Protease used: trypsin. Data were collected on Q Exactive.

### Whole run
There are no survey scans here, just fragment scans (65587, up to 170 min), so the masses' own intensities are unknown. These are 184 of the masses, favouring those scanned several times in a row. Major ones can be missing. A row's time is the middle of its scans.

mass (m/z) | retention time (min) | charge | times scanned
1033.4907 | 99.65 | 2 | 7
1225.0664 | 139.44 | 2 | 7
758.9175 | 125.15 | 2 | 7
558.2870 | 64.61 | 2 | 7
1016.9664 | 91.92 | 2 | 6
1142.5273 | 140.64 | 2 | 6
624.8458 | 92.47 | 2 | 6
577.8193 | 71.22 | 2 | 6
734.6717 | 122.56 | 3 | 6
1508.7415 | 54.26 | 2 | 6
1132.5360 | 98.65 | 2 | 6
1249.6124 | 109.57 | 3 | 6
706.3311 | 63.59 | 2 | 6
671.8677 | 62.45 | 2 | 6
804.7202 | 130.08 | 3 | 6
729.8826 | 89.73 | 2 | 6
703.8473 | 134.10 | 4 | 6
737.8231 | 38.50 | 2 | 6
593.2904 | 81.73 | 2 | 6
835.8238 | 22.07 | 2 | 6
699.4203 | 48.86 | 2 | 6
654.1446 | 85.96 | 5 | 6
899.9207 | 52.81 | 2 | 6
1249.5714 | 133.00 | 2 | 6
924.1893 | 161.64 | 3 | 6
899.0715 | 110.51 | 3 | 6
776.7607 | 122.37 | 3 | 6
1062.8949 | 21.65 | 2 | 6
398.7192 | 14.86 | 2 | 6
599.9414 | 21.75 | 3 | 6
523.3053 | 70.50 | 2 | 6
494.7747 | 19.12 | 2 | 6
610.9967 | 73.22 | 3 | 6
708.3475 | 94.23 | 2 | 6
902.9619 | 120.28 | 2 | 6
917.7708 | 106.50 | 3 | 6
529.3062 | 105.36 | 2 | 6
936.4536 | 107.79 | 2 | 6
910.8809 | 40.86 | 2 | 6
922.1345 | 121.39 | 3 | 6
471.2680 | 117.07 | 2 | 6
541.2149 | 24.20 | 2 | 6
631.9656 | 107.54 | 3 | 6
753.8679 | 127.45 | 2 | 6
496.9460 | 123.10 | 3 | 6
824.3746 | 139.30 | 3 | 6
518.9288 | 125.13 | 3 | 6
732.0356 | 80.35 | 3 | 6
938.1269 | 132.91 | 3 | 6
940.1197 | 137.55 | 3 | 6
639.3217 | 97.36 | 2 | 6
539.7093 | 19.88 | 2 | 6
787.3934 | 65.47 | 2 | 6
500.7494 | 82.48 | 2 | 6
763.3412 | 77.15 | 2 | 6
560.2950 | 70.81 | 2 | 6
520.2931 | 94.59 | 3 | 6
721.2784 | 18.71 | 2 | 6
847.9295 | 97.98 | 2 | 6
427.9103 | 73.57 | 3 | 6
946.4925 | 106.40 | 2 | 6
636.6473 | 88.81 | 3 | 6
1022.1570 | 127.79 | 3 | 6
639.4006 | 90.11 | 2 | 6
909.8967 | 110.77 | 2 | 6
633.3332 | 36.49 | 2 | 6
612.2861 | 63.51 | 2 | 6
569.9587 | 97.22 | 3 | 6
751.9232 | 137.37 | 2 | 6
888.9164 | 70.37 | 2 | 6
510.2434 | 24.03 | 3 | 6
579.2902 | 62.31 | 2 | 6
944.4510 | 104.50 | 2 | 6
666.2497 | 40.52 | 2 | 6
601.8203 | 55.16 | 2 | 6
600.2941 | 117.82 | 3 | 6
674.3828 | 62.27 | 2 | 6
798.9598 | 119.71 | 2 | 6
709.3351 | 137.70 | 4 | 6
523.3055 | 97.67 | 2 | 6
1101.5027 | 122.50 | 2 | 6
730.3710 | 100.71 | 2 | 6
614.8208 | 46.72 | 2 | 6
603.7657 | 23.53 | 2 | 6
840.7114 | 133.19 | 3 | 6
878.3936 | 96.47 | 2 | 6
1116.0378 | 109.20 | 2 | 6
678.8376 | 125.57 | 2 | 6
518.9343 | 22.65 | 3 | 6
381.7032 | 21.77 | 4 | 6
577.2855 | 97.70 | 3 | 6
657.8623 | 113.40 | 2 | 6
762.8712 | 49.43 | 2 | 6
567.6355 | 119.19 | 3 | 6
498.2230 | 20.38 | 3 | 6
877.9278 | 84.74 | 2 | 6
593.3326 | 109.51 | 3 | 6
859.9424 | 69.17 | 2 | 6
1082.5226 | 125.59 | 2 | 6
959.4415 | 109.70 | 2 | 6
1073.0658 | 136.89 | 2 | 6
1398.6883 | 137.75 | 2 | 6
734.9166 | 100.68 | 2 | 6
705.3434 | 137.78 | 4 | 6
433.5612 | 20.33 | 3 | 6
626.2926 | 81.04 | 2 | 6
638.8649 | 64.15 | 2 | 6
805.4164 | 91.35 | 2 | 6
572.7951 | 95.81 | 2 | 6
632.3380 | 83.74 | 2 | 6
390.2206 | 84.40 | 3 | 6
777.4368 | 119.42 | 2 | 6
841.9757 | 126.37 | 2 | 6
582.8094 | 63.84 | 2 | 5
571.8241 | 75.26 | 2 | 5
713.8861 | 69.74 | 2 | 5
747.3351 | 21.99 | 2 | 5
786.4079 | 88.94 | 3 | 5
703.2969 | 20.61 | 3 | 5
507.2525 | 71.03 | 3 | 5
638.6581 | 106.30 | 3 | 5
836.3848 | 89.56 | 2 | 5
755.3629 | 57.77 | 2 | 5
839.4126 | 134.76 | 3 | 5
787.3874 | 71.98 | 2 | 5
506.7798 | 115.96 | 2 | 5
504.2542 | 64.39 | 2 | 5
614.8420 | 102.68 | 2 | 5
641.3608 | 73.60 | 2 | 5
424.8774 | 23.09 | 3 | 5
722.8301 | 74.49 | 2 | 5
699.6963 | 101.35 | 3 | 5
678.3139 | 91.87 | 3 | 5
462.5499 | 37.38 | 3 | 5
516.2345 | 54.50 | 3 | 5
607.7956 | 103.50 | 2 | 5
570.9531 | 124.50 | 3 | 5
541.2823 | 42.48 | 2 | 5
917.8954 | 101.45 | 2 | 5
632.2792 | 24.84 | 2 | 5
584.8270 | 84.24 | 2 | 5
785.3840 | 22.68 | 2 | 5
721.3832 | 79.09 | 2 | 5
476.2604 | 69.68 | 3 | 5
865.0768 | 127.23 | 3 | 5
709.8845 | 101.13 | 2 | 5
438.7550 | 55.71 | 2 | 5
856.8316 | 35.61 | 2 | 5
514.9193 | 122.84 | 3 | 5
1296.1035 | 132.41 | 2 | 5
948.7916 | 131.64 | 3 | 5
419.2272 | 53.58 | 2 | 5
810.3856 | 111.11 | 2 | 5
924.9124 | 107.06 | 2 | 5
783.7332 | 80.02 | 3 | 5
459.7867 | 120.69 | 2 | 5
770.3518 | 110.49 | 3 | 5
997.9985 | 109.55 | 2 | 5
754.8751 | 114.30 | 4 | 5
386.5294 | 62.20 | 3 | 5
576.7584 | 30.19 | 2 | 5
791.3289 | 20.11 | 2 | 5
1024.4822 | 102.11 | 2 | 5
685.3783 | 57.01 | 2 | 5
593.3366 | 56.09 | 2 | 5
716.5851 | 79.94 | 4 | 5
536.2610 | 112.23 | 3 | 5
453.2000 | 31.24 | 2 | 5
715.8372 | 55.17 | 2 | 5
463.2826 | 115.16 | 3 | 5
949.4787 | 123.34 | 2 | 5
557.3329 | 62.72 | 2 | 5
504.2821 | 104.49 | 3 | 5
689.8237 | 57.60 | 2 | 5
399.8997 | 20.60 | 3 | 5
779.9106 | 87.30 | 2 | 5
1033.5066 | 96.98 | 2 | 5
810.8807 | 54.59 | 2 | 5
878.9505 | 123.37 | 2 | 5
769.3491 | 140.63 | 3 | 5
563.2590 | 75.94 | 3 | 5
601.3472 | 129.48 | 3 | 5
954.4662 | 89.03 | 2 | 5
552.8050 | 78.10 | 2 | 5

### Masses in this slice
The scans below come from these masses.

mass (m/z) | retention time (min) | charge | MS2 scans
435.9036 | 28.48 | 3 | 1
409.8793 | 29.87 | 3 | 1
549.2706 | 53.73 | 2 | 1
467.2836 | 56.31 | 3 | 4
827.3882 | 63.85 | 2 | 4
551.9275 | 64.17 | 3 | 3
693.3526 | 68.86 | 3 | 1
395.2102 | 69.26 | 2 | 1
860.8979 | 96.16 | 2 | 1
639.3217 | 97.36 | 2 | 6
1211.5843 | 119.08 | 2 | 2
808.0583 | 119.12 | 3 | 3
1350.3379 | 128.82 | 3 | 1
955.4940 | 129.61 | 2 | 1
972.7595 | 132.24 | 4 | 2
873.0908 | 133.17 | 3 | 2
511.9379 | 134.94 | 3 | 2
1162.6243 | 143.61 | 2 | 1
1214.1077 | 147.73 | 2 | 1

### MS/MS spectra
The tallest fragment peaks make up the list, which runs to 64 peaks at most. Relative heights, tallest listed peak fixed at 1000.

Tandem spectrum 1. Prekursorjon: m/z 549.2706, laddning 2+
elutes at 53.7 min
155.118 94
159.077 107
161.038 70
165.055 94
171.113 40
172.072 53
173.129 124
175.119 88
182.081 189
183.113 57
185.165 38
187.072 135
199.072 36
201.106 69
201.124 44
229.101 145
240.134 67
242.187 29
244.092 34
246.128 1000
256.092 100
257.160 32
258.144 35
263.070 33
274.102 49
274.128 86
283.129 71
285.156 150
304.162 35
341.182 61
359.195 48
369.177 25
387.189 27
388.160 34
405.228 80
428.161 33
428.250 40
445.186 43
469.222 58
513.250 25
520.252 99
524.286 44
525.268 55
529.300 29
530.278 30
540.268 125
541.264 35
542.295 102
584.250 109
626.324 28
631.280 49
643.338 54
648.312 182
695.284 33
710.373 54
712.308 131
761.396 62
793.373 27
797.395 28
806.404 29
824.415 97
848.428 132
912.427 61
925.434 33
Interpretation: C[+57.0215]LNGLKETY
ID confidence: 99%
Competing matches: none close
Peak identities: 182.081: y1; 246.128: a2; 283.129: y2; 285.156: internal-LNG; 341.182: internal-KET-18; 359.195: internal-KET; 388.160: b3; 428.161: b4-17; 428.250: internal-GLKE; 445.186: b4; 540.268: y4; 710.373: y6; 797.395: b7-18; 806.404: y7-18; 824.415: y7

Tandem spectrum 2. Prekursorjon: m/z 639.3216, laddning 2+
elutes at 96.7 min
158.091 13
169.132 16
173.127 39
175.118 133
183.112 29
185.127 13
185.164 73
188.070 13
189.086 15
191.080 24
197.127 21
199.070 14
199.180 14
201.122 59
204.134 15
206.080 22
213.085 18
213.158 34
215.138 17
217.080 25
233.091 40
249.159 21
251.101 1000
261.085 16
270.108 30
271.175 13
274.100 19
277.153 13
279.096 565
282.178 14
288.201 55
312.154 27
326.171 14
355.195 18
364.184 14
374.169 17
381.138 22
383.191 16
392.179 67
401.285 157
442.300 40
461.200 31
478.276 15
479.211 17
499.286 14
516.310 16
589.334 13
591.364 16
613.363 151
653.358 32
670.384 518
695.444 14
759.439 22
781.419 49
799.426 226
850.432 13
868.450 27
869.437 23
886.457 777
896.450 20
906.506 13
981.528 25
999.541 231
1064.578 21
Interpretation: DYVTEGPN[+0.9840]ILR
ID confidence: 99%
Competing matches: none close
Peak identities: 158.091: y1-17; 173.127: internal-VT-28; 175.118: y1; 183.112: internal-VT-18; 201.122: internal-VT; 213.085: internal-PN[+0.9840]; 251.101: a2; 261.085: b2-18; 270.108: internal-GPN[+0.9840]; 271.175: y2-17; 279.096: b2; 288.201: y2; 326.171: internal-PN[+0.9840]I; 364.184: internal-YVT; 383.191: internal-GPN[+0.9840]I; 401.285: y3; 461.200: b4-18; 479.211: b4; 499.286: y4-17; 516.310: y4; 613.363: y5; 653.358: y6-17; 670.384: y6; 781.419: y7-18; 799.426: y7; 981.528: y9-18; 999.541: y9

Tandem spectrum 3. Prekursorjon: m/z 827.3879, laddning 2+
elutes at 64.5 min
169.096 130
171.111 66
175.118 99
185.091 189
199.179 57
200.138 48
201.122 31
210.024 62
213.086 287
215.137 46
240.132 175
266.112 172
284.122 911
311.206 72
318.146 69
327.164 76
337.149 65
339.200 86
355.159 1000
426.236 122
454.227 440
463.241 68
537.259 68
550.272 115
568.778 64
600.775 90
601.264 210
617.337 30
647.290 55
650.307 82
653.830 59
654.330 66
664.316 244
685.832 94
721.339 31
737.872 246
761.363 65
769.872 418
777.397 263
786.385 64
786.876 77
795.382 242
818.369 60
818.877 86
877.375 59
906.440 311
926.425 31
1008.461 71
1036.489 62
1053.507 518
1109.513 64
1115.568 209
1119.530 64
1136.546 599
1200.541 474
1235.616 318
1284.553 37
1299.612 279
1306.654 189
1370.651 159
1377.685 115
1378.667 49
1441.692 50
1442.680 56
Interpretation: DPAAVM[+31.9898]FEINAC[+57.0215]RK
ID confidence: 35%
Competing matches: none close
Peak identities: 169.096: internal-PA; 171.111: internal-AV; 185.091: a2; 213.086: b2; 240.132: internal-PAA; 266.112: b3-18; 284.122: b3; 327.164: a4; 337.149: b4-18; 339.200: internal-PAAV; 355.159: b4; 426.236: a5; 454.227: b5; 463.241: y3; 600.775: y9(2+); 650.307: y10(2+); 685.832: y11(2+); 721.339: y12(2+); 761.363: y13-17(2+); 769.872: y13(2+); 818.877: parent-17(2+); 1200.541: y9; 1299.612: y10; 1370.651: y11; 1441.692: y12

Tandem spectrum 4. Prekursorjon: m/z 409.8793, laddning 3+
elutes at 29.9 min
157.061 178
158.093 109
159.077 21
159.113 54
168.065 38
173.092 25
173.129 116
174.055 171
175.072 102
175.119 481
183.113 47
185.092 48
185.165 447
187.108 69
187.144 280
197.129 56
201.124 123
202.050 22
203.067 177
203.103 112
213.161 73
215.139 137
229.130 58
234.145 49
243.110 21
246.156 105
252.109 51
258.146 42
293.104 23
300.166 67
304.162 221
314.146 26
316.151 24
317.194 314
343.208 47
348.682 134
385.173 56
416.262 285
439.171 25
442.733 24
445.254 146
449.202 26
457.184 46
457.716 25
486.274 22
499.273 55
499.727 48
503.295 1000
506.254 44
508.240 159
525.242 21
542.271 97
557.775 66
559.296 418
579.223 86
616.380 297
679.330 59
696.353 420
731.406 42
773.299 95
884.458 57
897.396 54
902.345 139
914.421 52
Interpretation: IVTW[+31.9898]HNQAAR
ID confidence: 90%
Competing matches: none close
Peak identities: 158.093: y1-17; 173.129: internal-VT-28; 175.119: y1; 183.113: internal-VT-18; 185.165: a2; 201.124: internal-VT; 213.161: b2; 229.130: y2-17; 243.110: internal-NQ; 246.156: y2; 252.109: internal-HN; 300.166: y3-17; 314.146: internal-NQA; 317.194: y3; 348.682: y6(2+); 439.171: internal-TW[+31.9898]H-18; 445.254: y4; 449.202: y7-17(2+); 457.184: internal-TW[+31.9898]H; 457.716: y7(2+); 499.727: y8-17(2+); 508.240: y8(2+); 542.271: y5-17; 557.775: y9(2+); 559.296: y5; 679.330: y6-17; 696.353: y6; 897.396: y7-17; 914.421: y7

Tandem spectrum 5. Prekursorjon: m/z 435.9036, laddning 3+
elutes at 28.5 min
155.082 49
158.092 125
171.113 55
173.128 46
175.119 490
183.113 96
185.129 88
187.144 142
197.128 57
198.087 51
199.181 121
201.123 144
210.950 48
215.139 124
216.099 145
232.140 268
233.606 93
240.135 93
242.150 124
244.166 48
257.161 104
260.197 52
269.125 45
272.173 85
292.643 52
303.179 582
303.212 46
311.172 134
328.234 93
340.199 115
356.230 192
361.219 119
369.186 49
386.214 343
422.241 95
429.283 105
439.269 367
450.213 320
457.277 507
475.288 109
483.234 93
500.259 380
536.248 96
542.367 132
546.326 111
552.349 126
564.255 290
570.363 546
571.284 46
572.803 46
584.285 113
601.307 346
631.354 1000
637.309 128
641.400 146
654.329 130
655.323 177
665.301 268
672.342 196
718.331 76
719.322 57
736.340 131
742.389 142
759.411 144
Interpretation: KGAVTIATNM[+15.9949]AGR
ID confidence: 99%
Competing matches: none close
Peak identities: 158.092: y1-17; 171.113: internal-AV; 173.128: internal-VT-28; 175.119: y1; 183.113: internal-VT-18; 185.129: internal-IA; 187.144: internal-TI-28; 197.128: internal-TI-18; 198.087: internal-TN-18; 201.123: internal-VT; 215.139: internal-TI; 216.099: internal-TN; 232.140: y2; 240.135: b3-17; 257.161: b3; 303.179: y3; 328.234: a4; 356.230: b4; 386.214: y4-64; 429.283: a5; 439.269: b5-18; 450.213: y4; 457.277: b5; 500.259: y5-64; 542.367: a6; 552.349: b6-18; 564.255: y5; 570.363: b6; 601.307: y6-64; 641.400: b7; 665.301: y6; 672.342: y7-64; 718.331: y7-18; 736.340: y7

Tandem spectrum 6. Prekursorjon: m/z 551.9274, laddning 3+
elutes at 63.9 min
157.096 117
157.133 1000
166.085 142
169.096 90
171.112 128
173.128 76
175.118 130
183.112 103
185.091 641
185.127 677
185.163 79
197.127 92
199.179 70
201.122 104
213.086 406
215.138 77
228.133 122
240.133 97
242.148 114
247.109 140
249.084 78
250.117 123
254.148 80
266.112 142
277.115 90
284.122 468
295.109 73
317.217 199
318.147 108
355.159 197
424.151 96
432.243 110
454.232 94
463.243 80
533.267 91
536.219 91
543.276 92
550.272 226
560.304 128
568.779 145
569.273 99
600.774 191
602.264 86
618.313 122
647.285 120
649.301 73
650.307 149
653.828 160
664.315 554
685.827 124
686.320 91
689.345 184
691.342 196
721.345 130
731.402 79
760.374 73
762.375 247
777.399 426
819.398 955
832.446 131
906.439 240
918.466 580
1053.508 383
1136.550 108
Interpretation: DPAAVM[+31.9898]FEINAC[+57.0215]RK
ID confidence: 40%
Competing matches: none close
Peak identities: 185.091: a2; 213.086: b2; 240.133: internal-PAA; 242.148: internal-AAV; 266.112: b3-18; 284.122: b3; 355.159: b4; 454.232: b5; 463.243: y3; 600.774: y9(2+); 649.301: internal-PAAVM[+31.9898]F; 650.307: y10(2+); 685.827: y11(2+); 721.345: y12(2+)

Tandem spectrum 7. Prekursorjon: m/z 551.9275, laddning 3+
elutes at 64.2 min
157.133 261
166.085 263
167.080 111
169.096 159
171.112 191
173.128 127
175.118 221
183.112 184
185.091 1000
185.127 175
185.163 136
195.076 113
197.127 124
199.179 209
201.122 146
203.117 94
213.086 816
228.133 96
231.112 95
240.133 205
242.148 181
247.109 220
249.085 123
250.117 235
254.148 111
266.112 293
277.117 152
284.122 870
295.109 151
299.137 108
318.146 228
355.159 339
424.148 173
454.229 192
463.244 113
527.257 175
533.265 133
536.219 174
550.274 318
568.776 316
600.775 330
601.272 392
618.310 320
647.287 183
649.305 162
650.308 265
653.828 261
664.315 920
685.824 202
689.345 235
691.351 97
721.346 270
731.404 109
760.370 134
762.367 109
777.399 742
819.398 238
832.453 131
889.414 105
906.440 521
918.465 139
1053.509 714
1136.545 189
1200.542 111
Interpretation: DPAAVM[+31.9898]FEINAC[+57.0215]RK
ID confidence: 40%
Competing matches: none close
Peak identities: 185.091: a2; 195.076: b2-18; 213.086: b2; 240.133: internal-PAA; 242.148: internal-AAV; 266.112: b3-18; 284.122: b3; 355.159: b4; 454.229: b5; 463.244: y3; 600.775: y9(2+); 601.272: y9(2+) iso1; 650.308: y10(2+); 685.824: y11(2+); 721.346: y12(2+); 1200.542: y9

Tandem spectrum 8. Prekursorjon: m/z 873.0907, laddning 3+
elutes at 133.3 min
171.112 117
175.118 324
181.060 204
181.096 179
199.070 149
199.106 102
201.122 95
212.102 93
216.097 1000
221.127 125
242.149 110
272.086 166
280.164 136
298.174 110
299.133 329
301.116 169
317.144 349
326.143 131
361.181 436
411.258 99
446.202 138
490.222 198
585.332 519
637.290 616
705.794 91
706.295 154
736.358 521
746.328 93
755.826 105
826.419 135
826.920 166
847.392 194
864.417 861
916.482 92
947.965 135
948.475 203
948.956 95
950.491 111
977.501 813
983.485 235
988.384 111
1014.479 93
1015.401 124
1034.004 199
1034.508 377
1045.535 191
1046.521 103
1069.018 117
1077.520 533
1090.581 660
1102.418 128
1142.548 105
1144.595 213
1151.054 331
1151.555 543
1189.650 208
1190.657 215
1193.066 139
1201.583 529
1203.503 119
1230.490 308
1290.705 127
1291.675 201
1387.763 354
Interpretation: SQTFSTAQDNQPTVLIQVFEGER plus a sodium ion in place of a proton (+21.982 Da), site not determined
ID confidence: 90%
Competing matches: none close
Peak identities: 171.112: internal-PT-28; 175.118: y1; 181.096: y3(2+); 199.070: b2-17; 199.106: internal-PT; 201.122: internal-TV; 216.097: b2; 242.149: internal-IQ; 280.164: internal-PTV-18; 298.174: internal-PTV; 299.133: b3-18; 317.144: b3; 361.181: y3; 411.258: internal-PTVL; 446.202: b4-18; 490.222: y4; 637.290: y5; 706.295: b7-17; 736.358: y6; 847.392: y7-17; 864.417: y7; 947.965: y16(2+); 948.475: y16(2+) iso1; 977.501: y8; 983.485: y17(2+); 988.384: b9; 1034.004: y18(2+); 1034.508: y18(2+) iso1; 1077.520: y19(2+); 1090.581: y9; 1142.548: y20-17(2+); 1151.054: y20(2+); 1151.555: y20(2+) iso1; 1189.650: y10; 1190.657: y10 iso1; 1193.066: y21-17(2+); 1201.583: y21(2+); 1230.490: b11; 1290.705: y11

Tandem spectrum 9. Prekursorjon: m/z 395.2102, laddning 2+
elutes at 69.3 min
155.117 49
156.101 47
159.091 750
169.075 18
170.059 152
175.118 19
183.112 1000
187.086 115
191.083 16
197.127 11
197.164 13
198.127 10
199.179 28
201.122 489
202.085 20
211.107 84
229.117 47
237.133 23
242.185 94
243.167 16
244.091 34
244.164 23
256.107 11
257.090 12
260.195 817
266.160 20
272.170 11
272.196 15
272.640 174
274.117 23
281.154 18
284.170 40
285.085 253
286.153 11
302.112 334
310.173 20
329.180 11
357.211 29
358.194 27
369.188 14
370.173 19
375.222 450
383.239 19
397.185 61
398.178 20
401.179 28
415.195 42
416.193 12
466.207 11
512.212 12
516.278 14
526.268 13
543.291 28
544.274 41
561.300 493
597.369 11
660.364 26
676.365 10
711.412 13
Interpretation: unknown

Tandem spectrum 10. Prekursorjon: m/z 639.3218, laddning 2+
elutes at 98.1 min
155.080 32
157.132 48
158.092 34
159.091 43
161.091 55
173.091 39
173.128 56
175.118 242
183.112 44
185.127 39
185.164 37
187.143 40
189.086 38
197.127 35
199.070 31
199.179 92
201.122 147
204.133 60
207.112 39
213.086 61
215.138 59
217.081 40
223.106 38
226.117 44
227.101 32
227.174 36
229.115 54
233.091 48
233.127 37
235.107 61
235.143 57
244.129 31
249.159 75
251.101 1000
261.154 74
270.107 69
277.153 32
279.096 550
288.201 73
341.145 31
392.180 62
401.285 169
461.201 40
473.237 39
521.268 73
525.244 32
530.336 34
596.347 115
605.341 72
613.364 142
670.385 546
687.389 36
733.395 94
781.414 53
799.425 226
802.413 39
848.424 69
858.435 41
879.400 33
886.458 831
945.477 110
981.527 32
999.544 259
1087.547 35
Same precursor as scan 2. The peaks in common include scan 2's b2, y1, y2, y3, y5, y6, y7 and y9.
Interpretation: DYVTEGPN[+0.9840]ILR
ID confidence: 98%
Competing matches: none close
Peak identities: 155.080: internal-GP; 158.092: y1-17; 173.128: internal-VT-28; 175.118: y1; 183.112: internal-VT-18; 199.179: internal-IL-28; 201.122: internal-VT; 213.086: internal-PN[+0.9840]; 227.174: internal-IL; 229.115: internal-N[+0.9840]I; 251.101: a2; 270.107: internal-GPN[+0.9840]; 279.096: b2; 288.201: y2; 401.285: y3; 461.201: b4-18; 613.364: y5; 670.385: y6; 781.414: y7-18; 799.425: y7; 981.527: y9-18; 999.544: y9

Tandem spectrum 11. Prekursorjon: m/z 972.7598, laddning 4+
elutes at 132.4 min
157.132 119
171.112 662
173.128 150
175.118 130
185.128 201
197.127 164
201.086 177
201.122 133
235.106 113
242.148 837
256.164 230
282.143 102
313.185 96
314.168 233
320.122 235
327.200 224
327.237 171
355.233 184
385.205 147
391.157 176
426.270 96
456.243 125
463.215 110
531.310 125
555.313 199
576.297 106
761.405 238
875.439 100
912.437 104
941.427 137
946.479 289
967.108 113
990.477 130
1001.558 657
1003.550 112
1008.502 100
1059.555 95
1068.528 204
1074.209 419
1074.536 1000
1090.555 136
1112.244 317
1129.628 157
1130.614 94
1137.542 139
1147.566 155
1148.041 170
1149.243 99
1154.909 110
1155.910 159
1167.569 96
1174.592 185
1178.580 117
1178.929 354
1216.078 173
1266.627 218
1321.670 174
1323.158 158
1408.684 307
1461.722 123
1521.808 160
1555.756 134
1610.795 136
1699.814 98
Interpretation: VAALAELPTTYILTHDSIGVGEDGPTHQPVE[+14.0157]TVSSLR
ID confidence: 35%
Competing matches: none close
Peak identities: 171.112: b2; 175.118: y1; 242.148: b3; 256.164: internal-AAL; 314.168: internal-LAE; 327.200: internal-AALA; 327.237: a4; 355.233: b4; 385.205: internal-ALAE; 426.270: b5; 463.215: internal-PTTY; 555.313: b6; 576.297: internal-PTTYI; 761.405: y14(2+); 1001.558: y9; 1074.209: y30(3+); 1074.536: y30(3+) iso1; 1129.628: y10; 1130.614: b11; 1147.566: y22(2+); 1154.909: y32(3+); 1178.580: y33(3+); 1216.078: y23(2+); 1266.627: y24(2+); 1323.158: y25(2+); 1521.808: y14; 1610.795: y30(2+)

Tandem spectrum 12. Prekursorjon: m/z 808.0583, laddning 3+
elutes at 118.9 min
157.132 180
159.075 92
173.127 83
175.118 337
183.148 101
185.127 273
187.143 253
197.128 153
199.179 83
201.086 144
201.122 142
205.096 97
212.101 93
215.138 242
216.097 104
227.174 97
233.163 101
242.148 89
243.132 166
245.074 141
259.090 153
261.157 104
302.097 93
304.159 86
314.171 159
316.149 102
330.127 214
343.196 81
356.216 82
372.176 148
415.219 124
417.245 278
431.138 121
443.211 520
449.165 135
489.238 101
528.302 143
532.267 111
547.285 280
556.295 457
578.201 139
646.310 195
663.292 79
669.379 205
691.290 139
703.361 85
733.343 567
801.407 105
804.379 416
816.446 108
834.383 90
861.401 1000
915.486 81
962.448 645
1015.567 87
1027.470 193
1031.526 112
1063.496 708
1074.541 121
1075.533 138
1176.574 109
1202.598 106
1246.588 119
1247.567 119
Interpretation: none found

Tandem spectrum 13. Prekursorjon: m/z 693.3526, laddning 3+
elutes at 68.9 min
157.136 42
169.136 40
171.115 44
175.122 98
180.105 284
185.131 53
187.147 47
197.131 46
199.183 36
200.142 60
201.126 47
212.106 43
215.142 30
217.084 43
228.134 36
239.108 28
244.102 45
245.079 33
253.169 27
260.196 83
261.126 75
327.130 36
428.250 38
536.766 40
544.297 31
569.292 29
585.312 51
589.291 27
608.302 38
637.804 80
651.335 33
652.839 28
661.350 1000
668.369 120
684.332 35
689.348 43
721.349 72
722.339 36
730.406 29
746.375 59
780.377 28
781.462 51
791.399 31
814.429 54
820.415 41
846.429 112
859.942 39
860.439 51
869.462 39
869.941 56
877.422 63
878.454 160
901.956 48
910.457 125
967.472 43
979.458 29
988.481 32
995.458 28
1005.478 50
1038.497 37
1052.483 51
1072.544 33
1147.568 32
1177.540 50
Interpretation: TVGMLSNMIAFYDM[+15.9949]RRR with an M+1 precursor
ID confidence: 25%
Competing matches: TVGMLSNM[+15.9949]IAFYDMRRR with an M+1 precursor - 20%; TVGM[+15.9949]LSNMIAFYDMRRR with an M+1 precursor - 10%
Peak identities for the first candidate: 175.122: y1; 201.126: b2; 878.454: y14-64(2+); 910.457: y14(2+); 1147.568: b11-18

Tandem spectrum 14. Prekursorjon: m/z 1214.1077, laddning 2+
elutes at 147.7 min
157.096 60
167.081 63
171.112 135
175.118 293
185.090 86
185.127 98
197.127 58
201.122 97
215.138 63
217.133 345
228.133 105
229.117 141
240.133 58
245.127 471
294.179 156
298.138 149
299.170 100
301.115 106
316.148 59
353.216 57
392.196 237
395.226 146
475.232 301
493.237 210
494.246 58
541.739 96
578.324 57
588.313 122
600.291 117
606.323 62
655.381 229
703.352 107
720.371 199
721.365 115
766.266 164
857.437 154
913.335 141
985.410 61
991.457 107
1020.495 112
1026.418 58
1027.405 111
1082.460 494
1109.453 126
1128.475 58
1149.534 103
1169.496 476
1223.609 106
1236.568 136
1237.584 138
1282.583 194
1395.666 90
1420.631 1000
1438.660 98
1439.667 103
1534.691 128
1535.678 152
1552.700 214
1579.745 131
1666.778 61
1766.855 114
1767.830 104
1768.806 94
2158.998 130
Interpretation: GLIPFFTLN[+0.9840]WSEYSDFLTFK with an M+1 precursor
ID confidence: 50%
Competing matches: GLIPFFTLNWSEYSDFLTFK with an M+2 precursor - 40%
Peak identities for the first candidate: 171.112: b2; 294.179: y2; 395.226: y3; 655.381: y5; 857.437: y7; 1020.495: y8; 1149.534: y9; 1236.568: y10

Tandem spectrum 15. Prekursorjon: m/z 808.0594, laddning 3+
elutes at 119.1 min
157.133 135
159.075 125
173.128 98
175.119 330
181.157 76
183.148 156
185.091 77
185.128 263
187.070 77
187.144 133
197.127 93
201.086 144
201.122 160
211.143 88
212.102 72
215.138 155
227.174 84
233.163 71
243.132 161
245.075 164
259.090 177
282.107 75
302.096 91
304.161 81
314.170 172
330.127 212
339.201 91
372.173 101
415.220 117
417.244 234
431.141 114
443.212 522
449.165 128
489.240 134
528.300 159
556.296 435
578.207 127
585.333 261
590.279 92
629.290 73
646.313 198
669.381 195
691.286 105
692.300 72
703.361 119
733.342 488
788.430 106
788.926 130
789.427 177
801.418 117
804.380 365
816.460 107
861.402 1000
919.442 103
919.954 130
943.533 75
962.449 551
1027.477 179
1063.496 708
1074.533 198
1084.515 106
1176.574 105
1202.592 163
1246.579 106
Interpretation: unassigned

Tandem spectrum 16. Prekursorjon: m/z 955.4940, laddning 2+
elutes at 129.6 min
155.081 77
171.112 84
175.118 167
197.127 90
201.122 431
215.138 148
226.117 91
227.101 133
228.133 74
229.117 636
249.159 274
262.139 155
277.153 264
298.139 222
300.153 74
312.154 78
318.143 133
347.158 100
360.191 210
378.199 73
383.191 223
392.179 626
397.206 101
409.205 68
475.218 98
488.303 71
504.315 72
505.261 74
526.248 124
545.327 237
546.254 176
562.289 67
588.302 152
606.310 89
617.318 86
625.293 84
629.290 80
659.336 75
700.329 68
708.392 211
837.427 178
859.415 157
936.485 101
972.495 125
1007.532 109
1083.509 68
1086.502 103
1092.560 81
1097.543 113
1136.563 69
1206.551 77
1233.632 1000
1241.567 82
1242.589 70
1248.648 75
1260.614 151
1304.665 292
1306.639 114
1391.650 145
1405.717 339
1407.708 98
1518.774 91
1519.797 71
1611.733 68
Interpretation: DLYLTAPEAVEYGLIDK
ID confidence: 99%
Competing matches: none close
Peak identities: 171.112: internal-AV; 197.127: internal-LT-18; 201.122: a2; 215.138: internal-LT; 227.101: internal-PE; 229.117: b2; 249.159: internal-LY-28; 262.139: y2; 277.153: internal-LY; 298.139: internal-APE; 300.153: internal-EAV; 360.191: internal-YLT-18; 378.199: internal-YLT; 392.179: b3; 397.206: internal-PEAV; 488.303: y4; 505.261: b4; 526.248: internal-PEAVE; 545.327: y5; 588.302: b5-18; 606.310: b5; 617.318: y11(2+); 659.336: b6-18; 708.392: y6; 837.427: y7; 936.485: y8; 1007.532: y9; 1136.563: y10; 1233.632: y11; 1304.665: y12; 1405.717: y13; 1518.774: y14

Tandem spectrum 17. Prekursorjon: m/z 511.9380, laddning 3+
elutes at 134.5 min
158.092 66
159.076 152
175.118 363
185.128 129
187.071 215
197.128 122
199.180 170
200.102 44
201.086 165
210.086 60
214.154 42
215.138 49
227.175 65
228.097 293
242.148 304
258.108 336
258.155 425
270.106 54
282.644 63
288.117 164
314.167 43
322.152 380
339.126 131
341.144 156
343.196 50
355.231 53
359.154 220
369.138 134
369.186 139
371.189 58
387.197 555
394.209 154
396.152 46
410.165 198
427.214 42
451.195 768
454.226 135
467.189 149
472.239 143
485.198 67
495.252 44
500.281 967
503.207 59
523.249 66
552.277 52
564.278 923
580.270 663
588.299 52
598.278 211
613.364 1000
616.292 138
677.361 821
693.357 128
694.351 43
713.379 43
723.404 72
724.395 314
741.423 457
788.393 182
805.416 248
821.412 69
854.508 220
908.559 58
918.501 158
Interpretation: GSTGEALLQLLEM[+15.9949]R
ID confidence: 99%
Competing matches: none close
Peak identities: 158.092: y1-17; 175.118: y1; 228.097: b3-18; 258.108: internal-GEA; 258.155: y2-64; 270.106: internal-TGE-18; 282.644: y4(2+); 288.117: internal-TGE; 314.167: internal-EAL; 322.152: y2; 355.231: internal-LLQ; 359.154: internal-TGEA; 371.189: internal-GEAL; 387.197: y3-64; 394.209: y6-18(2+); 451.195: y3; 485.198: b6-18; 500.281: y4-64; 503.207: b6; 564.278: y4; 588.299: a7; 598.278: b7-18; 613.364: y5-64; 616.292: b7; 677.361: y5; 741.423: y6-64; 788.393: y6-17; 805.416: y6; 854.508: y7-64; 918.501: y7

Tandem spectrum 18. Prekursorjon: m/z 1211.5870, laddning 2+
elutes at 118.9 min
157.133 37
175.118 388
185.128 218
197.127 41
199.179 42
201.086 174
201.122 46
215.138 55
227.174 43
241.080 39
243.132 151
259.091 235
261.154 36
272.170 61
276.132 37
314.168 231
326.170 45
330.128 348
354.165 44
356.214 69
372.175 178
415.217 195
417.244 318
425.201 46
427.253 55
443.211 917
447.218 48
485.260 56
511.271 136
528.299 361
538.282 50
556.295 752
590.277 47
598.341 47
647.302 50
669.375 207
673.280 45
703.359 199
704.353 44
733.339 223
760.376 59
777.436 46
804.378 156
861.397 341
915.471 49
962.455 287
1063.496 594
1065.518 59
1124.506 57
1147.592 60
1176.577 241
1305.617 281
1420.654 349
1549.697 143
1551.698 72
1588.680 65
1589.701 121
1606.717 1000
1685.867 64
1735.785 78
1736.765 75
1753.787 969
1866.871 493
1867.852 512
Interpretation: no confident match

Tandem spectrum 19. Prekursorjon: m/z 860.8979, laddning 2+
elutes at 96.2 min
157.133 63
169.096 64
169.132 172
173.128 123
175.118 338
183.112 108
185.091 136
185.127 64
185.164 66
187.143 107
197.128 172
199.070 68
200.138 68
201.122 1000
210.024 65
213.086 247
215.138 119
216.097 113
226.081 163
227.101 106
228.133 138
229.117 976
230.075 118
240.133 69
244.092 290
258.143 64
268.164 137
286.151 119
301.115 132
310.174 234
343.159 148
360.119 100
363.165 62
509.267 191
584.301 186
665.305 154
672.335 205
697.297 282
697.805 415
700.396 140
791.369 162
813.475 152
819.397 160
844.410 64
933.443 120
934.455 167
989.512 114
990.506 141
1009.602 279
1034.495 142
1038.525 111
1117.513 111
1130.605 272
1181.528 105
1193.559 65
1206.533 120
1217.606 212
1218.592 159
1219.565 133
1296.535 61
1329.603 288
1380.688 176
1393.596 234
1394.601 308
Interpretation: DLVPDM[+15.9949]TNFYAQYK
ID confidence: 99%
Competing matches: none close
Peak identities: 201.122: a2; 229.117: b2; 310.174: y2; 360.119: internal-PDM[+15.9949]; 363.165: internal-TNF; 509.267: y4; 665.305: y11-64(2+); 672.335: y5; 697.297: y11(2+); 697.805: y11(2+) iso1; 819.397: y6; 933.443: y7; 1034.495: y8; 1181.528: y9; 1296.535: y10; 1329.603: y11-64; 1393.596: y11; 1394.601: b12-17

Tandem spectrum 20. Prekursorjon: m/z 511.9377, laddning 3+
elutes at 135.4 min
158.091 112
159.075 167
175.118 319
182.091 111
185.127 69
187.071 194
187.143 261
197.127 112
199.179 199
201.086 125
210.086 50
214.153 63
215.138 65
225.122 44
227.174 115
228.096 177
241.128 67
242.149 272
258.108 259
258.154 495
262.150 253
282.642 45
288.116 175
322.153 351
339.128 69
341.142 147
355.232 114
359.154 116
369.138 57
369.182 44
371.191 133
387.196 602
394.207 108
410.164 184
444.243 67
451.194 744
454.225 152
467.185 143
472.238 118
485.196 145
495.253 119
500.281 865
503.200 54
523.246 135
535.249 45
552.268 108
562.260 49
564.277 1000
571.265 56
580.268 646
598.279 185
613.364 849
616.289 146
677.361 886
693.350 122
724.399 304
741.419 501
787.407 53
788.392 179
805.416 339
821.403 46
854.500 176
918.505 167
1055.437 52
The same precursor as scan 17. The peaks in common include scan 17's y1, y2, y3, y4, y4(2+), y5, y6 and y7.
Interpretation: GSTGEALLQLLEM[+15.9949]R
ID confidence: 99%
Competing matches: none close
Peak identities: 158.091: y1-17; 175.118: y1; 228.096: b3-18; 258.108: internal-GEA; 258.154: y2-64; 282.642: y4(2+); 288.116: internal-TGE; 322.153: y2; 355.232: internal-LLQ; 359.154: internal-TGEA; 371.191: internal-GEAL; 387.196: y3-64; 394.207: y6-18(2+); 451.194: y3; 485.196: b6-18; 500.281: y4-64; 564.277: y4; 598.279: b7-18; 613.364: y5-64; 616.289: b7; 677.361: y5; 741.419: y6-64; 787.407: y6-18; 788.392: y6-17; 805.416: y6; 854.500: y7-64; 918.505: y7

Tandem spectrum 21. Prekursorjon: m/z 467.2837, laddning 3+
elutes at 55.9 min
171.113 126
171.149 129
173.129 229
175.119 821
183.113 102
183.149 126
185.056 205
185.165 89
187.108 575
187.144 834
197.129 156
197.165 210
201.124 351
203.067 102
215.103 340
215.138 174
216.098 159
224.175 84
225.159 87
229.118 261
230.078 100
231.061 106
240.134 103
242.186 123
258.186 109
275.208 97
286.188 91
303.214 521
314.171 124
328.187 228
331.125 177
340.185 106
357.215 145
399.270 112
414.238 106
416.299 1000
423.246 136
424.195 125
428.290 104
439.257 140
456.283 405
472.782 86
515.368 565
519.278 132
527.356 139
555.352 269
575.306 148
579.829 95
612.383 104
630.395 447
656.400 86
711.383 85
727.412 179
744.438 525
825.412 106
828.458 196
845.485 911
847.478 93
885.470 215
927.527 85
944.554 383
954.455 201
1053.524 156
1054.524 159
Interpretation: KLDVVTNDVLKR
ID confidence: 99%
Competing matches: none close
Peak identities: 173.129: internal-VT-28; 175.119: y1; 183.113: internal-VT-18; 187.108: internal-DV-28; 201.124: internal-VT; 215.103: internal-DV; 216.098: internal-TN; 224.175: b2-18; 225.159: b2-17; 229.118: internal-LD; 230.078: internal-ND; 242.186: b2; 258.186: y4(2+); 286.188: y2-17; 303.214: y2; 314.171: internal-DVV; 328.187: internal-LDV; 331.125: internal-TND; 340.185: b3-17; 357.215: b3; 399.270: y3-17; 414.238: y7-18(2+); 416.299: y3; 423.246: y7(2+); 428.290: a4; 439.257: b4-17; 456.283: b4; 472.782: y8(2+); 515.368: y4; 527.356: a5; 555.352: b5; 579.829: y10(2+); 612.383: y5-18; 630.395: y5; 656.400: b6; 727.412: y6-17; 744.438: y6; 828.458: y7-17; 845.485: y7; 885.470: b8; 927.527: y8-17; 944.554: y8

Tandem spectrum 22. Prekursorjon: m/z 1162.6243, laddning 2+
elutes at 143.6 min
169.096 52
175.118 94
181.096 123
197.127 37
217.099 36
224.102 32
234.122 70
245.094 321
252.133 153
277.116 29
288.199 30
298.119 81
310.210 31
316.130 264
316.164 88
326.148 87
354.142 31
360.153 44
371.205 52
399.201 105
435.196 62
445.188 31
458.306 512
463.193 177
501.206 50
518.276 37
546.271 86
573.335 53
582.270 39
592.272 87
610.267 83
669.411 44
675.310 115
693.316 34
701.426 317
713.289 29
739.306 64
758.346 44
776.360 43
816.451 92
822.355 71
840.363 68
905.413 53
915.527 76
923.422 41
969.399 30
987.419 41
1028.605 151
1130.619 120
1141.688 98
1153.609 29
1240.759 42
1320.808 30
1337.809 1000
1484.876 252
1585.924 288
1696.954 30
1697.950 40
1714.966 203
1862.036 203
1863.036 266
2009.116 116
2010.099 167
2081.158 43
Interpretation: M[+15.9949]PAFFETFPVILVDKDGIIR
ID confidence: 99%
Competing matches: none close
Peak identities: 169.096: internal-PA; 175.118: y1; 181.096: b2-64; 197.127: internal-PV; 217.099: a2; 245.094: b2; 252.133: b3-64; 277.116: internal-FE; 288.199: y2; 298.119: b3-18; 310.210: internal-PVI; 316.130: b3; 316.164: internal-PAF; 399.201: b4-64; 445.188: b4-18; 458.306: y4; 463.193: b4; 546.271: b5-64; 573.335: y5; 582.270: a5; 592.272: internal-PAFFE; 610.267: b5; 669.411: y12(2+); 675.310: b6-64; 693.316: internal-PAFFET; 701.426: y6; 739.306: b6; 776.360: b7-64; 816.451: y7; 822.355: b7-18; 840.363: b7; 915.527: y8; 923.422: b8-64; 987.419: b8; 1028.605: y9; 1130.619: parent-64(2+); 1141.688: y10; 1153.609: parent-18(2+); 1240.759: y11; 1337.809: y12; 1484.876: y13; 1585.924: y14; 1696.954: y15-18; 1697.950: y15-17; 1714.966: y15; 1862.036: y16; 1863.036: y16 iso1; 2009.116: y17

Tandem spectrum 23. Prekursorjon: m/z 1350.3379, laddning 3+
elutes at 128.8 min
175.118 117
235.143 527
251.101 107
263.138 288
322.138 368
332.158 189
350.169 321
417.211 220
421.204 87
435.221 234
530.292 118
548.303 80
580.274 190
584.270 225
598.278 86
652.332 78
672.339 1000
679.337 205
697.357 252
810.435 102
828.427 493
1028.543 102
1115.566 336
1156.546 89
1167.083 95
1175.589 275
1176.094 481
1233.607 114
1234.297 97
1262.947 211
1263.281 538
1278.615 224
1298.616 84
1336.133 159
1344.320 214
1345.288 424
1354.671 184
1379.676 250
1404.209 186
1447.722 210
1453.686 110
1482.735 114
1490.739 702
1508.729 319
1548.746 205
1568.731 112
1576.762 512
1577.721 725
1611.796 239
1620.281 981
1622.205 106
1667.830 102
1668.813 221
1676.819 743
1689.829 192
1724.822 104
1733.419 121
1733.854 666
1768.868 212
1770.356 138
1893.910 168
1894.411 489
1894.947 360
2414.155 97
Interpretation: YVSYALLSGDSSVLEDRCLNGLKETYSSLGVPANSNAR
ID confidence: 90%
Competing matches: none close
Peak identities: 175.118: y1; 235.143: a2; 251.101: internal-SY; 263.138: b2; 322.138: internal-SYA; 332.158: b3-18; 350.169: b3; 421.204: internal-VSYA; 435.221: internal-SYAL; 584.270: b5; 679.337: b6-18; 697.357: b6; 810.435: b7; 828.427: y8; 1156.546: b11; 1167.083: y22-17(2+); 1175.589: y22(2+); 1176.094: y22(2+) iso1; 1233.607: b23-18(2+); 1262.947: y36(3+); 1263.281: y36(3+) iso1; 1298.616: b24-17(2+); 1344.320: parent-18(3+); 1490.739: y28(2+); 1576.762: y30(2+); 1620.281: y31(2+); 1667.830: y32-18(2+); 1676.819: y32(2+); 1768.868: y34(2+); 1893.910: y36(2+); 1894.411: y36(2+) iso1

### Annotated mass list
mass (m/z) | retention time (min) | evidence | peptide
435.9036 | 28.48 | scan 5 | KGAVTIATNM[+15.9949]AGR
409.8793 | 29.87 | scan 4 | IVTW[+31.9898]HNQAAR
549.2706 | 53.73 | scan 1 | C[+57.0215]LNGLKETY
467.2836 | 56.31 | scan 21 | KLDVVTNDVLKR
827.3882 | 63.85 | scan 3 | DPAAVM[+31.9898]FEINAC[+57.0215]RK (only a guess)
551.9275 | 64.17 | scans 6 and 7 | DPAAVM[+31.9898]FEINAC[+57.0215]RK (only a guess)
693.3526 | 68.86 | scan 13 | TVGMLSNMIAFYDM[+15.9949]RRR with an M+1 precursor (only a guess)
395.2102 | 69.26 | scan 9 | unknown
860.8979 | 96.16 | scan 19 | DLVPDM[+15.9949]TNFYAQYK
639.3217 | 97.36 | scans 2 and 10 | DYVTEGPN[+0.9840]ILR
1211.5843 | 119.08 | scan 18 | unknown
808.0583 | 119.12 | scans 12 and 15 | unknown
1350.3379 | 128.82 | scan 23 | YVSYALLSGDSSVLEDRCLNGLKETYSSLGVPANSNAR
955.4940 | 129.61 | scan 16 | DLYLTAPEAVEYGLIDK
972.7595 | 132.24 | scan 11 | VAALAELPTTYILTHDSIGVGEDGPTHQPVE[+14.0157]TVSSLR (only a guess)
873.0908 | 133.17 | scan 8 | SQTFSTAQDNQPTVLIQVFEGER and a sodium ion in place of a proton (+21.982 Da), position not fixed by the fragments
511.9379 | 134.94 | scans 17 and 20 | GSTGEALLQLLEM[+15.9949]R
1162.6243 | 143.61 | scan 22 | M[+15.9949]PAFFETFPVILVDKDGIIR
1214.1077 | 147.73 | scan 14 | GLIPFFTLN[+0.9840]WSEYSDFLTFK with an M+1 precursor (uncertain)